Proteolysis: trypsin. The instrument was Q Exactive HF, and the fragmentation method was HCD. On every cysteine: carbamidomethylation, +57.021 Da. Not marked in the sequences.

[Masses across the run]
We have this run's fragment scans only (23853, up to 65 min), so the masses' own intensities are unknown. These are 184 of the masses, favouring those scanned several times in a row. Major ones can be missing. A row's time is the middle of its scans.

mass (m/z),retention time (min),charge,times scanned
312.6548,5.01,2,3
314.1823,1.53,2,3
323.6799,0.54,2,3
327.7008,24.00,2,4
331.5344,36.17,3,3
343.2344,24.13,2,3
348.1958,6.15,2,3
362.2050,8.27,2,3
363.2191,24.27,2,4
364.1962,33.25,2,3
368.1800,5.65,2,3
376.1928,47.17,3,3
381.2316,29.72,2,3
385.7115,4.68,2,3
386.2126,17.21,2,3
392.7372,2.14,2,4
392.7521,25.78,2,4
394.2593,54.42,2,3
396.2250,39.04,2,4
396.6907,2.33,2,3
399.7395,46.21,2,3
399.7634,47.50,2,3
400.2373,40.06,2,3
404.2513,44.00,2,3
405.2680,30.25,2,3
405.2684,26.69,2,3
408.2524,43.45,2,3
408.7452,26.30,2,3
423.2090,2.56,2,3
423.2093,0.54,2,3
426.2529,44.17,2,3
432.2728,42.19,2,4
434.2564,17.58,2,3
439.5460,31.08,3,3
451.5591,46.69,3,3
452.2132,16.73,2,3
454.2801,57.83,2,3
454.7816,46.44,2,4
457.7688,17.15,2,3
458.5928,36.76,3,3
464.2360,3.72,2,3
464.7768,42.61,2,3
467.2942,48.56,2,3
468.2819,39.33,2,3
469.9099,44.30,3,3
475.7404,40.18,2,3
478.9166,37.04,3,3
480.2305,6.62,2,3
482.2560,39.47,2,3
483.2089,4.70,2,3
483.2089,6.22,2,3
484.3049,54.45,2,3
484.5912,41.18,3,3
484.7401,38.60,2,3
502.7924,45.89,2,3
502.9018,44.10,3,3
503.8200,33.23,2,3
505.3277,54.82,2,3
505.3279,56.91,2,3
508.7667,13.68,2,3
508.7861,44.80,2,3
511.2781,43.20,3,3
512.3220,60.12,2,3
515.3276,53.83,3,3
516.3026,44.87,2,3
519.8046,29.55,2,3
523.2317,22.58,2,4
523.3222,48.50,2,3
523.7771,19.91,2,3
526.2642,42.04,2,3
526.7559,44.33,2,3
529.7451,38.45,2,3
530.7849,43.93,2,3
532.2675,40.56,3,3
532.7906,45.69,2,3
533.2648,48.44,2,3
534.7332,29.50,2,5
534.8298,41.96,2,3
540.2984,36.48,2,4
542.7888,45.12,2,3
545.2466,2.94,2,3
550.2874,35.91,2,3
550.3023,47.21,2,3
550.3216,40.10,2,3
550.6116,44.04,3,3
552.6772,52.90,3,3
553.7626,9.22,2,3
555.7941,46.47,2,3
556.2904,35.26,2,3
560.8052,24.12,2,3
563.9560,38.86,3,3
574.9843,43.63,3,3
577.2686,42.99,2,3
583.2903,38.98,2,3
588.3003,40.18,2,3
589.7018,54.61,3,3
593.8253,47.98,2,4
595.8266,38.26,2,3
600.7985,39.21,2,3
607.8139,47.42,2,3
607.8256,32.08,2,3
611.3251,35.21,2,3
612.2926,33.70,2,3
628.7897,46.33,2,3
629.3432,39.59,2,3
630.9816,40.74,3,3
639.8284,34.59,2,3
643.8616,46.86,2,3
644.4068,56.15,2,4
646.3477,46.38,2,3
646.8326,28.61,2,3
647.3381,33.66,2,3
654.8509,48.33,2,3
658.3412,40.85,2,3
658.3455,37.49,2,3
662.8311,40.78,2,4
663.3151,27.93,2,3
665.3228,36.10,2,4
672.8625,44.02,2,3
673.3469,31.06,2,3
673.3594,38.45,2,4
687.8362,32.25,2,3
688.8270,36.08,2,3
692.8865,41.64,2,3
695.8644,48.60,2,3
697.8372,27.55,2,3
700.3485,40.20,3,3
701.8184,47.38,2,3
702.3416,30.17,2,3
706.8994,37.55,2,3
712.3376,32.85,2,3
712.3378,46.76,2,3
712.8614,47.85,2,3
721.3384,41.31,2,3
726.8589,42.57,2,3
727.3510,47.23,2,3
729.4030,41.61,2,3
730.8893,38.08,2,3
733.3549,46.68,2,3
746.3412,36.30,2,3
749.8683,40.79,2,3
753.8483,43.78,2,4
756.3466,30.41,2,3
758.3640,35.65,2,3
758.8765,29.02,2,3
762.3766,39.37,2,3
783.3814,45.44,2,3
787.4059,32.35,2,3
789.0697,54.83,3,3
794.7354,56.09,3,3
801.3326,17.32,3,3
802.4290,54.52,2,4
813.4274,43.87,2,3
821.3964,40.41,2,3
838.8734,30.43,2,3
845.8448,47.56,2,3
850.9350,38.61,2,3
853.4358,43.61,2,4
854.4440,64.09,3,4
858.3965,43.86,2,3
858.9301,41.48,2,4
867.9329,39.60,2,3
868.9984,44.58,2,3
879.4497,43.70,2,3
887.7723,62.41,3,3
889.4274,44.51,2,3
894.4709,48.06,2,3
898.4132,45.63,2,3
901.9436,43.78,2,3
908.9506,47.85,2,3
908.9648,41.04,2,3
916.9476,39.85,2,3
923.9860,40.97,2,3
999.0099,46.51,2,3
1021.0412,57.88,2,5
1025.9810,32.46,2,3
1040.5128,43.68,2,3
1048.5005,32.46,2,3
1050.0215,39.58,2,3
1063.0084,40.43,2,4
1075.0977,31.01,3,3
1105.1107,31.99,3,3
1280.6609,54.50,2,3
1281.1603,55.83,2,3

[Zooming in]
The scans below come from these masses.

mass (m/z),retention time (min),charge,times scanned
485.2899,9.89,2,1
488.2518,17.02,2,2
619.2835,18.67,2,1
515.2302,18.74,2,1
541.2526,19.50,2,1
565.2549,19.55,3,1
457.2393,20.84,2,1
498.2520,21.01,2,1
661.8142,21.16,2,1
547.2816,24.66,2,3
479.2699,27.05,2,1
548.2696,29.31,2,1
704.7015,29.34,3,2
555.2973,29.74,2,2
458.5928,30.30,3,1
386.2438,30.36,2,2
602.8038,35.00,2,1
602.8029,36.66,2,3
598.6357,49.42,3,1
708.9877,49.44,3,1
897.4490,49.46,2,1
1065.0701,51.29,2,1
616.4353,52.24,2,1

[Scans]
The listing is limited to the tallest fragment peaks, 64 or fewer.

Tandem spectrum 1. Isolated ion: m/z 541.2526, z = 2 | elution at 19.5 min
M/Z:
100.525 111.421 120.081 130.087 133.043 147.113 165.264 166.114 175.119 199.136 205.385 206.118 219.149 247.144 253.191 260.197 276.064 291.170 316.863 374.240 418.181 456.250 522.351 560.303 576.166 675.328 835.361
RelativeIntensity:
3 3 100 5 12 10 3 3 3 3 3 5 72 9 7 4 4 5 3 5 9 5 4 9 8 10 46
Peak annotations: 147.113 [y1], 260.197 [y2], 374.240 [y3], 560.303 [y5], 675.328 [y6], 835.361 [y7], 418.181 [y7++], 247.144 [b2], 130.087 [y1-NH3], 219.149 [a2], 276.064 [CD internal], 120.081 [imm. F], 133.043 [imm. C(cam)]
Ranked matches: {"FVCDGENIK": 0.99}

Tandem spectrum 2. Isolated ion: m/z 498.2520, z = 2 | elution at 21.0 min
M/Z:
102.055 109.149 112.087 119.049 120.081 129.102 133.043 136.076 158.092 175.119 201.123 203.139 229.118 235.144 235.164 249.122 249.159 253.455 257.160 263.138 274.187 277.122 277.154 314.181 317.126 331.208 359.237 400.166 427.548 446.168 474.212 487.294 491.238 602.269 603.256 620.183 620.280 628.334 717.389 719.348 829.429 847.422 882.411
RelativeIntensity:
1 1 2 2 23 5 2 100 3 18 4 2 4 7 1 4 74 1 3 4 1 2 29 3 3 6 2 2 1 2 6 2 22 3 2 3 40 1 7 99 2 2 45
Peak annotations: 175.119 [y1], 274.187 [y2], 331.208 [y3], 491.238 [y4], 620.280 [y5], 719.348 [y6], 882.411 [y7], 277.154 [b2], 158.092 [y1-NH3], 257.160 [y2-NH3], 314.181 [y3-NH3], 474.212 [y4-NH3], 602.269 [y5-H2O], 603.256 [y5-NH3], 249.159 [a2], 201.123 [VE-CO internal], 229.118 [VE internal], 235.144 [YV-CO internal], 263.138 [YV internal], 317.126 [CGV internal], 446.168 [VECG internal], 102.055 [imm. E], 112.087 [imm. R-NH3], 133.043 [imm. C(cam)], 136.076 [imm. Y]
Ranked matches: {"IYVECGVR": 0.99}

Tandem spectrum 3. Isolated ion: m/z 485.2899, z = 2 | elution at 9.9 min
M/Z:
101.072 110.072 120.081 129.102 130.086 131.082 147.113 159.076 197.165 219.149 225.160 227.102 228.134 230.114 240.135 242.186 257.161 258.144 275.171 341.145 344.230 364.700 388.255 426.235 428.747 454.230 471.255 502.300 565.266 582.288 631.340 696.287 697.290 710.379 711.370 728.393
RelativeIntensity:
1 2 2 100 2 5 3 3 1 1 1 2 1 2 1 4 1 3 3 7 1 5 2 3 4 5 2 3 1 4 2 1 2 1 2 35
Peak annotations: 147.113 [y1], 275.171 [y2], 388.255 [y3], 502.300 [y4], 631.340 [y5], 728.393 [y6], 364.700 [y6++], 428.747 [y7++], 242.186 [b2], 129.102 [y1-H2O], 130.086 [y1-NH3], 257.161 [y2-H2O], 258.144 [y2-NH3], 710.379 [y6-H2O], 711.370 [y6-NH3], 225.160 [b2-NH3], 341.145 [PEN internal], 454.230 [PENL internal], 582.288 [PENLQ internal], 101.072 [imm. Q]
Ranked matches: {"IKPENLQK": 0.99}

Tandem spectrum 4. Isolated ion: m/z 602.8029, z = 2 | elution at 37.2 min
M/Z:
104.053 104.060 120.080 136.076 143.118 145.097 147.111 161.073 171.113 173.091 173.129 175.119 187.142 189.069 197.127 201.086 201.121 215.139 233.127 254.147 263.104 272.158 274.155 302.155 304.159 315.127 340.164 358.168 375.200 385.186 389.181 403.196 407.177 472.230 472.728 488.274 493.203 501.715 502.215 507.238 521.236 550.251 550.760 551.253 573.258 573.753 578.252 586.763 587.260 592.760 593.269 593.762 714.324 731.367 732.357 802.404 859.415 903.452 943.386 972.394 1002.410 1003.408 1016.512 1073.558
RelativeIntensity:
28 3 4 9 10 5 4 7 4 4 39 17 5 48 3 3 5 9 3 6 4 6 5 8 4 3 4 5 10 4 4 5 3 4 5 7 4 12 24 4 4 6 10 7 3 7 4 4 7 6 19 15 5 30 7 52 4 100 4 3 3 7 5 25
Peak annotations: 175.119 [y1], 304.159 [y2], 375.200 [y3], 731.367 [y6], 802.404 [y7], 903.452 [y8], 1073.558 [y10], 189.069 [b2], 302.155 [b3], 403.196 [b4], 358.168 [y3-NH3], 385.186 [b4-H2O], 161.073 [a2], 274.155 [a3], 143.118 [GI-CO internal], 145.097 [TA-CO internal], 171.113 [GI internal], 173.091 [TA internal], 187.142 [IT-CO internal], 197.127 [IT-H2O internal], 201.086 [AE internal], 215.139 [IT internal], 272.158 [GIT internal], 315.127 [AEN internal], 104.053 [imm. M]
Ranked matches: {"MGITAENIAER": 0.99}

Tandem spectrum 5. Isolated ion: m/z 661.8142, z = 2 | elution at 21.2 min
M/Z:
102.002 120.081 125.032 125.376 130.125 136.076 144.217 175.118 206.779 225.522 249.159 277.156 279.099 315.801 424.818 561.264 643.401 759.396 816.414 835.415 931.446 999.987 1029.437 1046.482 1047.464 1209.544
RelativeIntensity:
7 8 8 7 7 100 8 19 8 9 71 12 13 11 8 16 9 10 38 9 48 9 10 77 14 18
Peak annotations: 175.118 [y1], 561.264 [y4], 759.396 [y6], 816.414 [y7], 931.446 [y8], 1046.482 [y9], 1209.544 [y10], 277.156 [b2], 1029.437 [y9-NH3], 249.159 [a2], 279.099 [YD internal], 136.076 [imm. Y]
Ranked matches: {"IYDN[Deamidated]GVVQEER": 0.99}

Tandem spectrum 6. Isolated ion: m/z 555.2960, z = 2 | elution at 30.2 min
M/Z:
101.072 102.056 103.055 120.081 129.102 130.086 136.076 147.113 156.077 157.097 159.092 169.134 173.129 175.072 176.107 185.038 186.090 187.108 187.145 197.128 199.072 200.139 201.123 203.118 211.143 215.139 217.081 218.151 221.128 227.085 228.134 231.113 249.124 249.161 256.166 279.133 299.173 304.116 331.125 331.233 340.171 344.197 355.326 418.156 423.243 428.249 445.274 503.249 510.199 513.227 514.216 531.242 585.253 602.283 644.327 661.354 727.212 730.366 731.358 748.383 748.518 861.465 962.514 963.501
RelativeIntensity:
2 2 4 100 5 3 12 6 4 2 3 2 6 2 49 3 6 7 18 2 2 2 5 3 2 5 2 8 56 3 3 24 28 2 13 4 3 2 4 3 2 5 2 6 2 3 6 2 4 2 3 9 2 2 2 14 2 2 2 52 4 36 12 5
Peak annotations: 147.113 [y1], 218.151 [y2], 331.233 [y3], 445.274 [y4], 661.354 [y6], 748.383 [y7], 861.465 [y8], 962.514 [y9], 249.124 [b2], 129.102 [y1-H2O], 130.086 [y1-NH3], 200.139 [y2-H2O], 201.123 [y2-NH3], 428.249 [y4-NH3], 644.327 [y6-NH3], 730.366 [y7-H2O], 731.358 [y7-NH3], 231.113 [b2-H2O], 344.197 [b3-H2O], 221.128 [a2], 175.072 [SS internal], 187.145 [TI-CO internal], 197.128 [TI-H2O internal], 199.072 [SE-H2O internal], 215.139 [TI internal], 217.081 [SE internal], 228.134 [NL internal], 299.173 [NLA internal], 304.116 [SSE internal], 331.125 [SEN internal], 418.156 [SSEN internal], 102.056 [imm. E], 120.081 [imm. F]
Ranked matches: {"FTISSENLAK": 0.99}

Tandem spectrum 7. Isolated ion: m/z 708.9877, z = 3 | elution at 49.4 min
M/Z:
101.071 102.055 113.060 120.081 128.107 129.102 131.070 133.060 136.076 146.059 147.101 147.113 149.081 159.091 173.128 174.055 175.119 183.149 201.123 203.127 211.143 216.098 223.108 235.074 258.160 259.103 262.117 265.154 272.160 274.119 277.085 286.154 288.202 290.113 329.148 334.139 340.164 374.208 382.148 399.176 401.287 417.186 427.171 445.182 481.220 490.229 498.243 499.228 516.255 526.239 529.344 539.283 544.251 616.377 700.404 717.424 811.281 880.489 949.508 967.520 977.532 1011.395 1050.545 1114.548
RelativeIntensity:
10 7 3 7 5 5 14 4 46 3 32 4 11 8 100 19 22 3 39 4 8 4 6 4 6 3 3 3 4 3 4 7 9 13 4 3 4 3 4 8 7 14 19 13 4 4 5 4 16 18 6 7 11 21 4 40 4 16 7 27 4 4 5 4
Peak annotations: 175.119 [y1], 288.202 [y2], 401.287 [y3], 529.344 [y4], 616.377 [y5], 717.424 [y6], 880.489 [y7], 967.520 [y8], 1114.548 [y9], 201.123 [b2], 272.160 [b3], 490.229 [b4], 1011.395 [b8], 700.404 [y6-NH3], 949.508 [y8-H2O], 173.128 [a2], 216.098 [SQ internal], 235.074 [M[Oxidation]S internal], 262.117 [AW[Dioxidation]-CO internal], 277.085 [EM[Oxidation] internal], 290.113 [AW[Dioxidation] internal], 101.071 [imm. Q], 102.055 [imm. E], 136.076 [imm. Y], 159.091 [imm. W]
Ranked matches: {"TVAW[Dioxidation]YDNEM[Oxidation]SYTSQLIR": 0.90}

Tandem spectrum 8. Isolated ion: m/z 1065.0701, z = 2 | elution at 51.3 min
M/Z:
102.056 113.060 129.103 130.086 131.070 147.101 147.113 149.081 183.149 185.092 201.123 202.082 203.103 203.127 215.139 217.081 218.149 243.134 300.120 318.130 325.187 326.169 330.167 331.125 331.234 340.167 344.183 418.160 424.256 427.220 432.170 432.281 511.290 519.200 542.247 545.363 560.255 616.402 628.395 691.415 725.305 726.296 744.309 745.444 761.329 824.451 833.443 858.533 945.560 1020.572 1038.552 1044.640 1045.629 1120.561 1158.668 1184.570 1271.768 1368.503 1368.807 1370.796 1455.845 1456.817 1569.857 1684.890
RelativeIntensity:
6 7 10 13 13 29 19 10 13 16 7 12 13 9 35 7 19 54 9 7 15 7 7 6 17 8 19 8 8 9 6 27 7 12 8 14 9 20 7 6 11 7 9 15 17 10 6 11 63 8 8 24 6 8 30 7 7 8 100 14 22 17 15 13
Peak annotations: 147.113 [y1], 218.149 [y2], 331.234 [y3], 432.281 [y4], 545.363 [y5], 616.402 [y6], 745.444 [y7], 858.533 [y8], 945.560 [y9], 1044.640 [y10], 1158.668 [y11], 1271.768 [y12], 1368.807 [y13], 1455.845 [y14], 1684.890 [y16], 243.134 [b2], 344.183 [b3], 560.255 [b5], 761.329 [b7], 1184.570 [b11], 129.103 [y1-H2O], 130.086 [y1-NH3], 201.123 [y2-NH3], 326.169 [b3-H2O], 427.220 [b4-H2O], 542.247 [b5-H2O], 744.309 [b7-NH3], 215.139 [a2], 185.092 [SP internal], 202.082 [NS internal], 203.103 [TT internal], 217.081 [TD internal], 300.120 [TTD-H2O internal], 318.130 [TTD internal], 325.187 [PIN internal], 330.167 [SLE internal], 331.125 [TDN internal], 418.160 [TDNS internal], 424.256 [PINV internal], 432.170 [TTDN internal], 511.290 [PINVS internal], 102.056 [imm. E]
Ranked matches: {"IETTDNSPINVSLEALTLAK": 0.99}

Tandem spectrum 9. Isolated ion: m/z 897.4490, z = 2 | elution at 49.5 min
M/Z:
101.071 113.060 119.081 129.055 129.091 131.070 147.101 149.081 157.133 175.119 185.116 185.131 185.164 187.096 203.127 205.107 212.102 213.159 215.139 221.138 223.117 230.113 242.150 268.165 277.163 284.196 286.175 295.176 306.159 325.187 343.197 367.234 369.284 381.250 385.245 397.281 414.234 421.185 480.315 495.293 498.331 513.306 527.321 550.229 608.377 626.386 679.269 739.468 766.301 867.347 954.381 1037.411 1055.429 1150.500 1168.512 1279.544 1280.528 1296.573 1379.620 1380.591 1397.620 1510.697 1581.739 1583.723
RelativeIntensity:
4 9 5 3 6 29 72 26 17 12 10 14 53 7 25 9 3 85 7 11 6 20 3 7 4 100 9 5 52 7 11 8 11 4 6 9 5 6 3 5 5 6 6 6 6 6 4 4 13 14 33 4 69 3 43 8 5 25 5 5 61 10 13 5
Peak annotations: 175.119 [y1], 306.159 [y2], 421.185 [y3], 550.229 [y4], 679.269 [y5], 766.301 [y6], 867.347 [y7], 954.381 [y8], 1055.429 [y9], 1168.512 [y10], 1296.573 [y11], 1397.620 [y12], 1510.697 [y13], 1581.739 [y14], 213.159 [b2], 284.196 [b3], 397.281 [b4], 498.331 [b5], 626.386 [b6], 739.468 [b7], 1037.411 [y9-H2O], 1150.500 [y10-H2O], 1279.544 [y11-NH3], 1379.620 [y12-H2O], 1380.591 [y12-NH3], 480.315 [b5-H2O], 608.377 [b6-H2O], 185.164 [a2], 369.284 [a4], 212.102 [TQ-H2O internal], 215.139 [IT internal], 230.113 [TQ internal], 242.150 [QL internal], 268.165 [AIT-H2O internal], 286.175 [AIT internal], 325.187 [ITQ-H2O internal], 343.197 [ITQ internal], 414.234 [AITQ internal], 101.071 [imm. Q]
Ranked matches: {"VIAITQLTSTSEEDMR": 0.99}

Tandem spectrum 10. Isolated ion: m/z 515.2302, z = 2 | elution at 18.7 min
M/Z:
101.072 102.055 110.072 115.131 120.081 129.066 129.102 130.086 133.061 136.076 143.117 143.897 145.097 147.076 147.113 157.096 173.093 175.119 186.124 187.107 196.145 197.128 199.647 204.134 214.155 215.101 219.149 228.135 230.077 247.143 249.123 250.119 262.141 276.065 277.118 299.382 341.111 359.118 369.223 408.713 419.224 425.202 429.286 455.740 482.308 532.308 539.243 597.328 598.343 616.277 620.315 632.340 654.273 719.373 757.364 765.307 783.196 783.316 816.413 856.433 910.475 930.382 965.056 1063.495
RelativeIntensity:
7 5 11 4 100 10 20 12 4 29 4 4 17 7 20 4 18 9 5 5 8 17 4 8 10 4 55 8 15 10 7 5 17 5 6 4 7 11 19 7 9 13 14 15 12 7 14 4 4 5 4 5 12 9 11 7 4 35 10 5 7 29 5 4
Peak annotations: 147.113 [y1], 262.141 [y2], 425.202 [y3], 539.243 [y4], 654.273 [y5], 783.316 [y6], 930.382 [y7], 247.143 [b2], 129.102 [y1-H2O], 130.086 [y1-NH3], 765.307 [y6-H2O], 219.149 [a2], 230.077 [DN internal], 249.123 [FE-CO internal], 277.118 [FE internal], 341.111 [EDN-H2O internal], 359.118 [EDN internal], 102.055 [imm. E], 120.081 [imm. F], 136.076 [imm. Y]
Ranked matches: {"VFEDNYDK": 0.99}

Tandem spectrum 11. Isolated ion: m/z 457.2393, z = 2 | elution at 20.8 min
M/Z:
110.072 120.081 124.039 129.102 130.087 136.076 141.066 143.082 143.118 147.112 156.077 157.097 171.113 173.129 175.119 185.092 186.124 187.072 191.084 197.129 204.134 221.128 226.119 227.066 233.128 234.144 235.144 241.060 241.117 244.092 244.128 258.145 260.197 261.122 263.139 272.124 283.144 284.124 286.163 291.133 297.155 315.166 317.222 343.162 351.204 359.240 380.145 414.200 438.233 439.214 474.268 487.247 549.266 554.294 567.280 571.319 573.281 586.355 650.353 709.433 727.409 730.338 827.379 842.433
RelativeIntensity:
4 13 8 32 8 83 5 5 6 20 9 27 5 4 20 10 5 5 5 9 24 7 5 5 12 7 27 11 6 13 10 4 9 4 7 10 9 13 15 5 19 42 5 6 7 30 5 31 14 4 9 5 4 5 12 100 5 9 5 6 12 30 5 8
Peak annotations: 175.119 [y1], 359.240 [y3], 474.268 [y4], 571.319 [y5], 286.163 [y5++], 727.409 [y7], 842.433 [y8], 187.072 [b2], 244.092 [b3], 343.162 [b4], 554.294 [y5-NH3], 227.066 [b3-NH3], 315.166 [a4], 272.124 [N[Deamidated]GV internal], 284.124 [PDA internal]
Ranked matches: {"AN[Deamidated]GVPDAIR": 0.99}

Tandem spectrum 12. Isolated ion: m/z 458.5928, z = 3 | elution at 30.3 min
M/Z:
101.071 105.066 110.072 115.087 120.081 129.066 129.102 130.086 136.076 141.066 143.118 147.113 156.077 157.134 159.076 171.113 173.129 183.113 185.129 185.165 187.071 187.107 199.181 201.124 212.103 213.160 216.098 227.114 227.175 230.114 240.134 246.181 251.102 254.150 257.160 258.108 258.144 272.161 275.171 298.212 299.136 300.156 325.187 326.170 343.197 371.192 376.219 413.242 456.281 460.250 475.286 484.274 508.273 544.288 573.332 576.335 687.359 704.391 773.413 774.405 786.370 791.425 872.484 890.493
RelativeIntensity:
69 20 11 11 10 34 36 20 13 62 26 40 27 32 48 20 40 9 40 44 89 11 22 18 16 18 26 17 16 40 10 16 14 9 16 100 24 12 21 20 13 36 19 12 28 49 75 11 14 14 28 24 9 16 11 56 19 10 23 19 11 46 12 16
Peak annotations: 147.113 [y1], 275.171 [y2], 376.219 [y3], 475.286 [y4], 576.335 [y5], 704.391 [y6], 791.425 [y7], 890.493 [y8], 187.071 [b2], 258.108 [b3], 371.192 [b4], 484.274 [b5], 129.102 [y1-H2O], 130.086 [y1-NH3], 257.160 [y2-H2O], 258.144 [y2-NH3], 773.413 [y7-H2O], 774.405 [y7-NH3], 872.484 [y8-H2O], 159.076 [a2], 230.114 [a3], 343.197 [a4], 456.281 [a5], 157.134 [AL-CO internal], 173.129 [TV-CO internal], 183.113 [TV-H2O internal], 185.129 [AL internal], 185.165 [LV-CO internal], 187.107 [VS internal], 199.181 [LL-CO internal], 201.124 [TV internal], 213.160 [LV internal], 216.098 [SQ internal], 227.175 [LL internal], 298.212 [ALL internal], 300.156 [DAL internal], 413.242 [DALL internal], 101.071 [imm. Q]
Ranked matches: {"ADALLVSQTVTQK": 0.99}

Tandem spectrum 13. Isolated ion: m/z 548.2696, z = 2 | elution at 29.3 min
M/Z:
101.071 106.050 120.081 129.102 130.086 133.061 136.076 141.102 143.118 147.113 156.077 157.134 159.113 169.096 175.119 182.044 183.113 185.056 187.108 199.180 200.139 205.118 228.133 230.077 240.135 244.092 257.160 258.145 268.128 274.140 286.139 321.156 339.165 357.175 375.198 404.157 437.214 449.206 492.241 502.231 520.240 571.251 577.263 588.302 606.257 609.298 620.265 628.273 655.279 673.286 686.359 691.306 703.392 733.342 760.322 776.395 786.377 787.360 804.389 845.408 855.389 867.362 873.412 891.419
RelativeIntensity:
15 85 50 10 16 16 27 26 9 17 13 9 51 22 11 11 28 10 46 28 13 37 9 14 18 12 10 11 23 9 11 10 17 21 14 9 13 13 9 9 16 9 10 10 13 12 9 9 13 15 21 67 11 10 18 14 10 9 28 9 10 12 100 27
Peak annotations: 106.050 [y1], 205.118 [y2], 169.096 [b2], 357.175 [b4], 520.240 [b5], 577.263 [b6], 691.306 [b8], 804.389 [b9], 891.419 [b10], 187.108 [y2-H2O], 274.140 [y3-H2O], 339.165 [b4-H2O], 502.231 [b5-H2O], 673.286 [b8-H2O], 786.377 [b9-H2O], 873.412 [b10-H2O], 141.102 [a2], 228.133 [a3], 776.395 [a9], 240.135 [GLS-H2O internal], 258.145 [GLS internal], 268.128 [PST-H2O internal], 286.139 [PST internal], 449.206 [PSTY internal], 136.076 [imm. Y]
Ranked matches: {"APSTYGGGLSVS": 0.99}

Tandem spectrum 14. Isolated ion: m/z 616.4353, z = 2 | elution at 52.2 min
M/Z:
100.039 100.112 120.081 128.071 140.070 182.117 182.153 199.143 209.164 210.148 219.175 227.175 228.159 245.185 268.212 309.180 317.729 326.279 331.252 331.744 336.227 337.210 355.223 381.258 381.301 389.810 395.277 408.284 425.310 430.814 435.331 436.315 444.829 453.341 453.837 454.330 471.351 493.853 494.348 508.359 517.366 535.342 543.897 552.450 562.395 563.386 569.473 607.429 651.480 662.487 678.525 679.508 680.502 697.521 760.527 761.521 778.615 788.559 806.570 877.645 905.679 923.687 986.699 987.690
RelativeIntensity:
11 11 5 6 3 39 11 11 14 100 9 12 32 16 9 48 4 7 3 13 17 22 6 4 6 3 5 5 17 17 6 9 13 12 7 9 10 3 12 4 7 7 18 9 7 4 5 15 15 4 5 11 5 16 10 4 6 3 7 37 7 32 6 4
Peak annotations: no ion series assigned
Ranked matches: no confident match

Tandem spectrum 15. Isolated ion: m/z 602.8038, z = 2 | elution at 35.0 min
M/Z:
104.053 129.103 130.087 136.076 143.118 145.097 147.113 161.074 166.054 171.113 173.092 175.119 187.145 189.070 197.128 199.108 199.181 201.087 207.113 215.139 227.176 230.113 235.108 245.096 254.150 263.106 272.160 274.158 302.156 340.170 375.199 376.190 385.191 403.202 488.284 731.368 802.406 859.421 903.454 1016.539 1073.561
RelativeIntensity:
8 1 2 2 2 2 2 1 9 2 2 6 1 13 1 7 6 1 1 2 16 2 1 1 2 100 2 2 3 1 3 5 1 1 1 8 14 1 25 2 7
Same precursor as scan 4, but 2 min earlier. Shared peaks include scan 4's b3, b4, y1, y3, y6, y7, y8 and y10.
Peak annotations: 175.119 [y1], 375.199 [y3], 488.284 [y4], 731.368 [y6], 802.406 [y7], 903.454 [y8], 1016.539 [y9], 1073.561 [y10], 189.070 [b2], 302.156 [b3], 403.202 [b4], 385.191 [b4-H2O], 161.074 [a2], 274.158 [a3], 254.150 [GIT-H2O internal], 272.160 [GIT internal], 104.053 [imm. M]
Ranked matches: {"MGITAENIAER": 0.99}

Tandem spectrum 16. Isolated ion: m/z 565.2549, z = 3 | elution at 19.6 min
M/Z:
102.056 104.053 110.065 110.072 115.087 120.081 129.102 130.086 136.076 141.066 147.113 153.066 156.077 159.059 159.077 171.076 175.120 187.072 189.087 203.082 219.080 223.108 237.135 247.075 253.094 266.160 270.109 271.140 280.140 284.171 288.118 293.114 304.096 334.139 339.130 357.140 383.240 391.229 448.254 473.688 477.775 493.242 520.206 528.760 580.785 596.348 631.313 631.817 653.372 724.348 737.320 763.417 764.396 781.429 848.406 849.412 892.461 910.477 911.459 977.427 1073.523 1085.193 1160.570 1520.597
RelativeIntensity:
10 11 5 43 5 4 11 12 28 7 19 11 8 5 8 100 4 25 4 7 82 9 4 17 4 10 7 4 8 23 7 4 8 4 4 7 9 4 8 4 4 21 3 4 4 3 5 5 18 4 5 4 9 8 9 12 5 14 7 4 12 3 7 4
Peak annotations: 147.113 [y1], 284.171 [y2], 383.240 [y3], 596.348 [y5], 653.372 [y6], 781.429 [y7], 910.477 [y8], 1160.570 [y10], 580.785 [y10++], 631.313 [y11++], 724.348 [y13++], 247.075 [b2], 304.096 [b3], 129.102 [y1-H2O], 130.086 [y1-NH3], 266.160 [y2-H2O], 892.461 [y8-H2O], 528.760 [y9-NH3++], 219.080 [a2], 159.077 [GE-CO internal], 171.076 [TS-H2O internal], 187.072 [GE internal], 189.087 [TS internal], 237.135 [VH internal], 270.109 [GET-H2O internal], 271.140 [GNV internal], 288.118 [GET internal], 293.114 [YE internal], 102.056 [imm. E], 104.053 [imm. M], 110.072 [imm. H], 136.076 [imm. Y], 631.817 [y11++ isotope]
Ranked matches: {"DMGETSYEQGNVVHK": 0.99}

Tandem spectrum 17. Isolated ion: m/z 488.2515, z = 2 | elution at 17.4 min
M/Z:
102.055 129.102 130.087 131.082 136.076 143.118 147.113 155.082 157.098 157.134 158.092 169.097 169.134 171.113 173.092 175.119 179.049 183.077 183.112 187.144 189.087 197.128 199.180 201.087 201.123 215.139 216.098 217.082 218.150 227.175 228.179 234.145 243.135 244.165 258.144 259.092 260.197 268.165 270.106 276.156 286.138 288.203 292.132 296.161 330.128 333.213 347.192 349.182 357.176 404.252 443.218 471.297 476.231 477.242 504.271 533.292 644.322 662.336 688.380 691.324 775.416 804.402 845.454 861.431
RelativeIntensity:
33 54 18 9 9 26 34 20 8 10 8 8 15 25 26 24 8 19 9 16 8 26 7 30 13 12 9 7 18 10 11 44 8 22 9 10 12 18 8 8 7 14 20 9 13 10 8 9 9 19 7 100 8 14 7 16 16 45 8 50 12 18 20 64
Peak annotations: 147.113 [y1], 234.145 [y2], 333.213 [y3], 404.252 [y4], 533.292 [y5], 662.336 [y6], 775.416 [y7], 201.087 [b2], 443.218 [b4], 129.102 [y1-H2O], 130.087 [y1-NH3], 258.144 [y5-H2O++], 644.322 [y6-H2O], 183.077 [b2-H2O], 296.161 [b3-H2O], 102.055 [a1], 173.092 [a2], 330.128 [EEA internal]
Ranked matches: {"EAIEEAVSK": 0.99}

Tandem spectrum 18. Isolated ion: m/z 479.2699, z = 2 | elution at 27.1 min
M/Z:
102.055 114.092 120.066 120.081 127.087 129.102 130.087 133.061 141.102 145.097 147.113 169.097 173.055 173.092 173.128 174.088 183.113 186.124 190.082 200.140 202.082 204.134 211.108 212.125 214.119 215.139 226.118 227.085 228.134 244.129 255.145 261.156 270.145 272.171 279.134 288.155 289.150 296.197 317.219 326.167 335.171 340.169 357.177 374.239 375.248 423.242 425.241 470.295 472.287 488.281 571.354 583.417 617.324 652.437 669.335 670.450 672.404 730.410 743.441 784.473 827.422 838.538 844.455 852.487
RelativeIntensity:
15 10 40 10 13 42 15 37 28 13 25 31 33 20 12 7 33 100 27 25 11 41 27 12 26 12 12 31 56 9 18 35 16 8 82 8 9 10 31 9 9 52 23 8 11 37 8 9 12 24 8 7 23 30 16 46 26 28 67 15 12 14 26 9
Peak annotations: 147.113 [y1], 261.156 [y2], 374.239 [y3], 488.281 [y4], 617.324 [y5], 730.410 [y6], 844.455 [y7], 228.134 [b2], 129.102 [y1-H2O], 130.087 [y1-NH3], 244.129 [y2-NH3], 827.422 [y7-NH3], 211.108 [b2-NH3], 200.140 [a2], 357.177 [NLE internal], 102.055 [imm. E]
Ranked matches: {"LNLENINK": 0.99}

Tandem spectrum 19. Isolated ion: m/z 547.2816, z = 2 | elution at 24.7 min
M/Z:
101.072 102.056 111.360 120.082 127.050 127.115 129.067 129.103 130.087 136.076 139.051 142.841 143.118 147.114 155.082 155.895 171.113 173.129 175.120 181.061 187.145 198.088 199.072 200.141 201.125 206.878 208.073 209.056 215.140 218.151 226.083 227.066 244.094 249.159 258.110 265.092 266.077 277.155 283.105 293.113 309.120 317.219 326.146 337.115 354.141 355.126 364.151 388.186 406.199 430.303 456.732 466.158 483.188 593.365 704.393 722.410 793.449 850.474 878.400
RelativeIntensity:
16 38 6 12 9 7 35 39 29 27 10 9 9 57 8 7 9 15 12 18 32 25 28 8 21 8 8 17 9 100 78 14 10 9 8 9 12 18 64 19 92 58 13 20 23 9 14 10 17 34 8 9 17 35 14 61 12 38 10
Peak annotations: 147.114 [y1], 218.151 [y2], 317.219 [y3], 430.303 [y4], 593.365 [y5], 722.410 [y6], 793.449 [y7], 850.474 [y8], 244.094 [b2], 129.103 [y1-H2O], 130.087 [y1-NH3], 200.141 [y2-H2O], 201.125 [y2-NH3], 704.393 [y6-H2O], 226.083 [b2-H2O], 227.066 [b2-NH3], 283.105 [b3-H2O], 354.141 [b4-H2O], 355.126 [b4-NH3], 483.188 [b5-H2O], 102.056 [a1], 101.072 [GA-CO internal], 129.067 [GA internal], 143.118 [VA-CO internal], 171.113 [VA internal], 249.159 [YL-CO internal], 258.110 [GAE internal], 277.155 [YL internal], 293.113 [EY internal], 364.151 [AEY internal], 388.186 [EYL-H2O internal], 406.199 [EYL internal], 136.076 [imm. Y]
Ranked matches: {"ENGAEYLVAK": 0.99}

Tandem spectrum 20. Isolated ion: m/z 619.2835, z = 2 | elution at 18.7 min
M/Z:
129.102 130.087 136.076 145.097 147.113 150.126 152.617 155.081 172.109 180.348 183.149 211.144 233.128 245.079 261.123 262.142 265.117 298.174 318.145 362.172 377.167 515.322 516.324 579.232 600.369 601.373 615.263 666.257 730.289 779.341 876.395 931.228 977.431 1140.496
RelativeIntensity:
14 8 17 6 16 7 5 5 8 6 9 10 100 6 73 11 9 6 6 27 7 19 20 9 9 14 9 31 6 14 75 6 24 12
Peak annotations: 147.113 [y1], 262.142 [y2], 377.167 [y3], 579.232 [y5], 666.257 [y6], 779.341 [y7], 876.395 [y8], 977.431 [y9], 1140.496 [y10], 261.123 [b2], 362.172 [b3], 129.102 [y1-H2O], 130.087 [y1-NH3], 233.128 [a2], 183.149 [PI-CO internal], 211.144 [PI internal], 265.117 [YT internal], 298.174 [PIS internal], 615.263 [PISSDD internal], 136.076 [imm. Y]
Ranked matches: {"PYTPISSDDDK": 0.99}

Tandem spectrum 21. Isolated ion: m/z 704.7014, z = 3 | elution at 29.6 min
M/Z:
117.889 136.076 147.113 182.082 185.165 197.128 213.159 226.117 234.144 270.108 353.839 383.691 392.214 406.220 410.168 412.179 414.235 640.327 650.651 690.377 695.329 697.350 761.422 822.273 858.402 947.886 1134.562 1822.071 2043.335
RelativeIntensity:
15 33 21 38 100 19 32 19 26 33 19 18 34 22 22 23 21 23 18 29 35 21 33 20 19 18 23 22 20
Peak annotations: 147.113 [y1], 234.144 [y2], 392.214 [y4], 690.377 [y7], 761.422 [y8], 1134.562 [y12], 213.159 [b2], 640.327 [b7], 185.165 [a2], 197.128 [VP internal], 270.108 [PDG internal]
Ranked matches: {"IVPDGSAPVAAGTTNANAISASK": 0.90}

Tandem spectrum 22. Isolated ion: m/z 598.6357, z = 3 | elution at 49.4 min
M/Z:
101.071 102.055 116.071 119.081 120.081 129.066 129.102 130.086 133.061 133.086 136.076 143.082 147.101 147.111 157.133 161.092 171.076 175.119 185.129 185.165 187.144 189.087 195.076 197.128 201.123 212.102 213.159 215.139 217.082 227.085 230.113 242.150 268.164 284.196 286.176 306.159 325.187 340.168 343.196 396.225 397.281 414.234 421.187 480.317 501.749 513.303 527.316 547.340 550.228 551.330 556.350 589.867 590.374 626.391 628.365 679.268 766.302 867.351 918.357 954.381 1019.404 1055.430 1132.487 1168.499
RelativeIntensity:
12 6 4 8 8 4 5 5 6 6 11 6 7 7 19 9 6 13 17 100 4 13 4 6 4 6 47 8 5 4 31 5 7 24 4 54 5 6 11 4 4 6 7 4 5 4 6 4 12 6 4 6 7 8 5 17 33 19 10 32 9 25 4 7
Same neutral mass as scan 9, at another charge and at about the same time. The peaks in common include that scan's y2, y3, y4, y5, y6, y7, y8 and y9.
Peak annotations: 175.119 [y1], 306.159 [y2], 421.187 [y3], 550.228 [y4], 679.268 [y5], 766.302 [y6], 867.351 [y7], 954.381 [y8], 1055.430 [y9], 213.159 [b2], 284.196 [b3], 397.281 [b4], 626.391 [b6], 480.317 [b5-H2O], 185.165 [a2], 157.133 [IA-CO internal], 161.092 [TS-CO internal], 171.076 [TS-H2O internal], 185.129 [IA internal], 187.144 [IT-CO internal], 189.087 [TS internal], 197.128 [IT-H2O internal], 212.102 [TQ-H2O internal], 215.139 [IT internal], 217.082 [SE internal], 230.113 [TQ internal], 242.150 [QL internal], 268.164 [AIT-H2O internal], 286.176 [AIT internal], 325.187 [ITQ-H2O internal], 343.196 [ITQ internal], 414.234 [AITQ internal], 101.071 [imm. Q], 102.055 [imm. E]
Ranked matches: {"VIAITQLTSTSEEDMR": 0.99}

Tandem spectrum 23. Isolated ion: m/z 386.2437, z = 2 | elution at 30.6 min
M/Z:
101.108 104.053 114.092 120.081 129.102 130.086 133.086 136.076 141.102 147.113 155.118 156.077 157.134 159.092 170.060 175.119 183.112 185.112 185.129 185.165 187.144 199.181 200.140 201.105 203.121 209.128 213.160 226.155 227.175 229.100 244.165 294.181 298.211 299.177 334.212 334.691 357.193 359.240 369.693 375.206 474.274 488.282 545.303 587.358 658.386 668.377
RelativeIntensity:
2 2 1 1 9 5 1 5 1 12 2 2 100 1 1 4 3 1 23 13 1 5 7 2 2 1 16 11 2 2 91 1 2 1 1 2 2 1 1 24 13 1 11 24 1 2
Peak annotations: 147.113 [y1], 244.165 [y2], 375.206 [y3], 227.175 [b2], 129.102 [y1-H2O], 130.086 [y1-NH3], 226.155 [y2-H2O], 357.193 [y3-H2O], 199.181 [a2], 101.108 [imm. K], 104.053 [imm. M]
Ranked matches: {"LLIGMPK": 0.95}

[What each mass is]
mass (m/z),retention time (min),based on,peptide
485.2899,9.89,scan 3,IKPENLQK
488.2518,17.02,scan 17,EAIEEAVSK
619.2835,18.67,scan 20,PYTPISSDDDK
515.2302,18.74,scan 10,VFEDNYDK
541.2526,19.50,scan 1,FVCDGENIK
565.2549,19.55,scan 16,DMGETSYEQGNVVHK
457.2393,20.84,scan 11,AN[Deamidated]GVPDAIR
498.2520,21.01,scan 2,IYVECGVR
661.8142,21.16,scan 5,IYDN[Deamidated]GVVQEER
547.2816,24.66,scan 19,ENGAEYLVAK
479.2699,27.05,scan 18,LNLENINK
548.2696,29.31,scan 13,APSTYGGGLSVS
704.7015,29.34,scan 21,IVPDGSAPVAAGTTNANAISASK
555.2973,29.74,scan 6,FTISSENLAK
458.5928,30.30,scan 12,ADALLVSQTVTQK
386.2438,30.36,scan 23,LLIGMPK
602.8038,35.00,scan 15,MGITAENIAER
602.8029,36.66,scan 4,MGITAENIAER
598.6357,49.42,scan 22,VIAITQLTSTSEEDMR
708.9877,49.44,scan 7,TVAW[Dioxidation]YDNEM[Oxidation]SYTSQLIR
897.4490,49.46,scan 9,VIAITQLTSTSEEDMR
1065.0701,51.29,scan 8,IETTDNSPINVSLEALTLAK
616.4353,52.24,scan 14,no label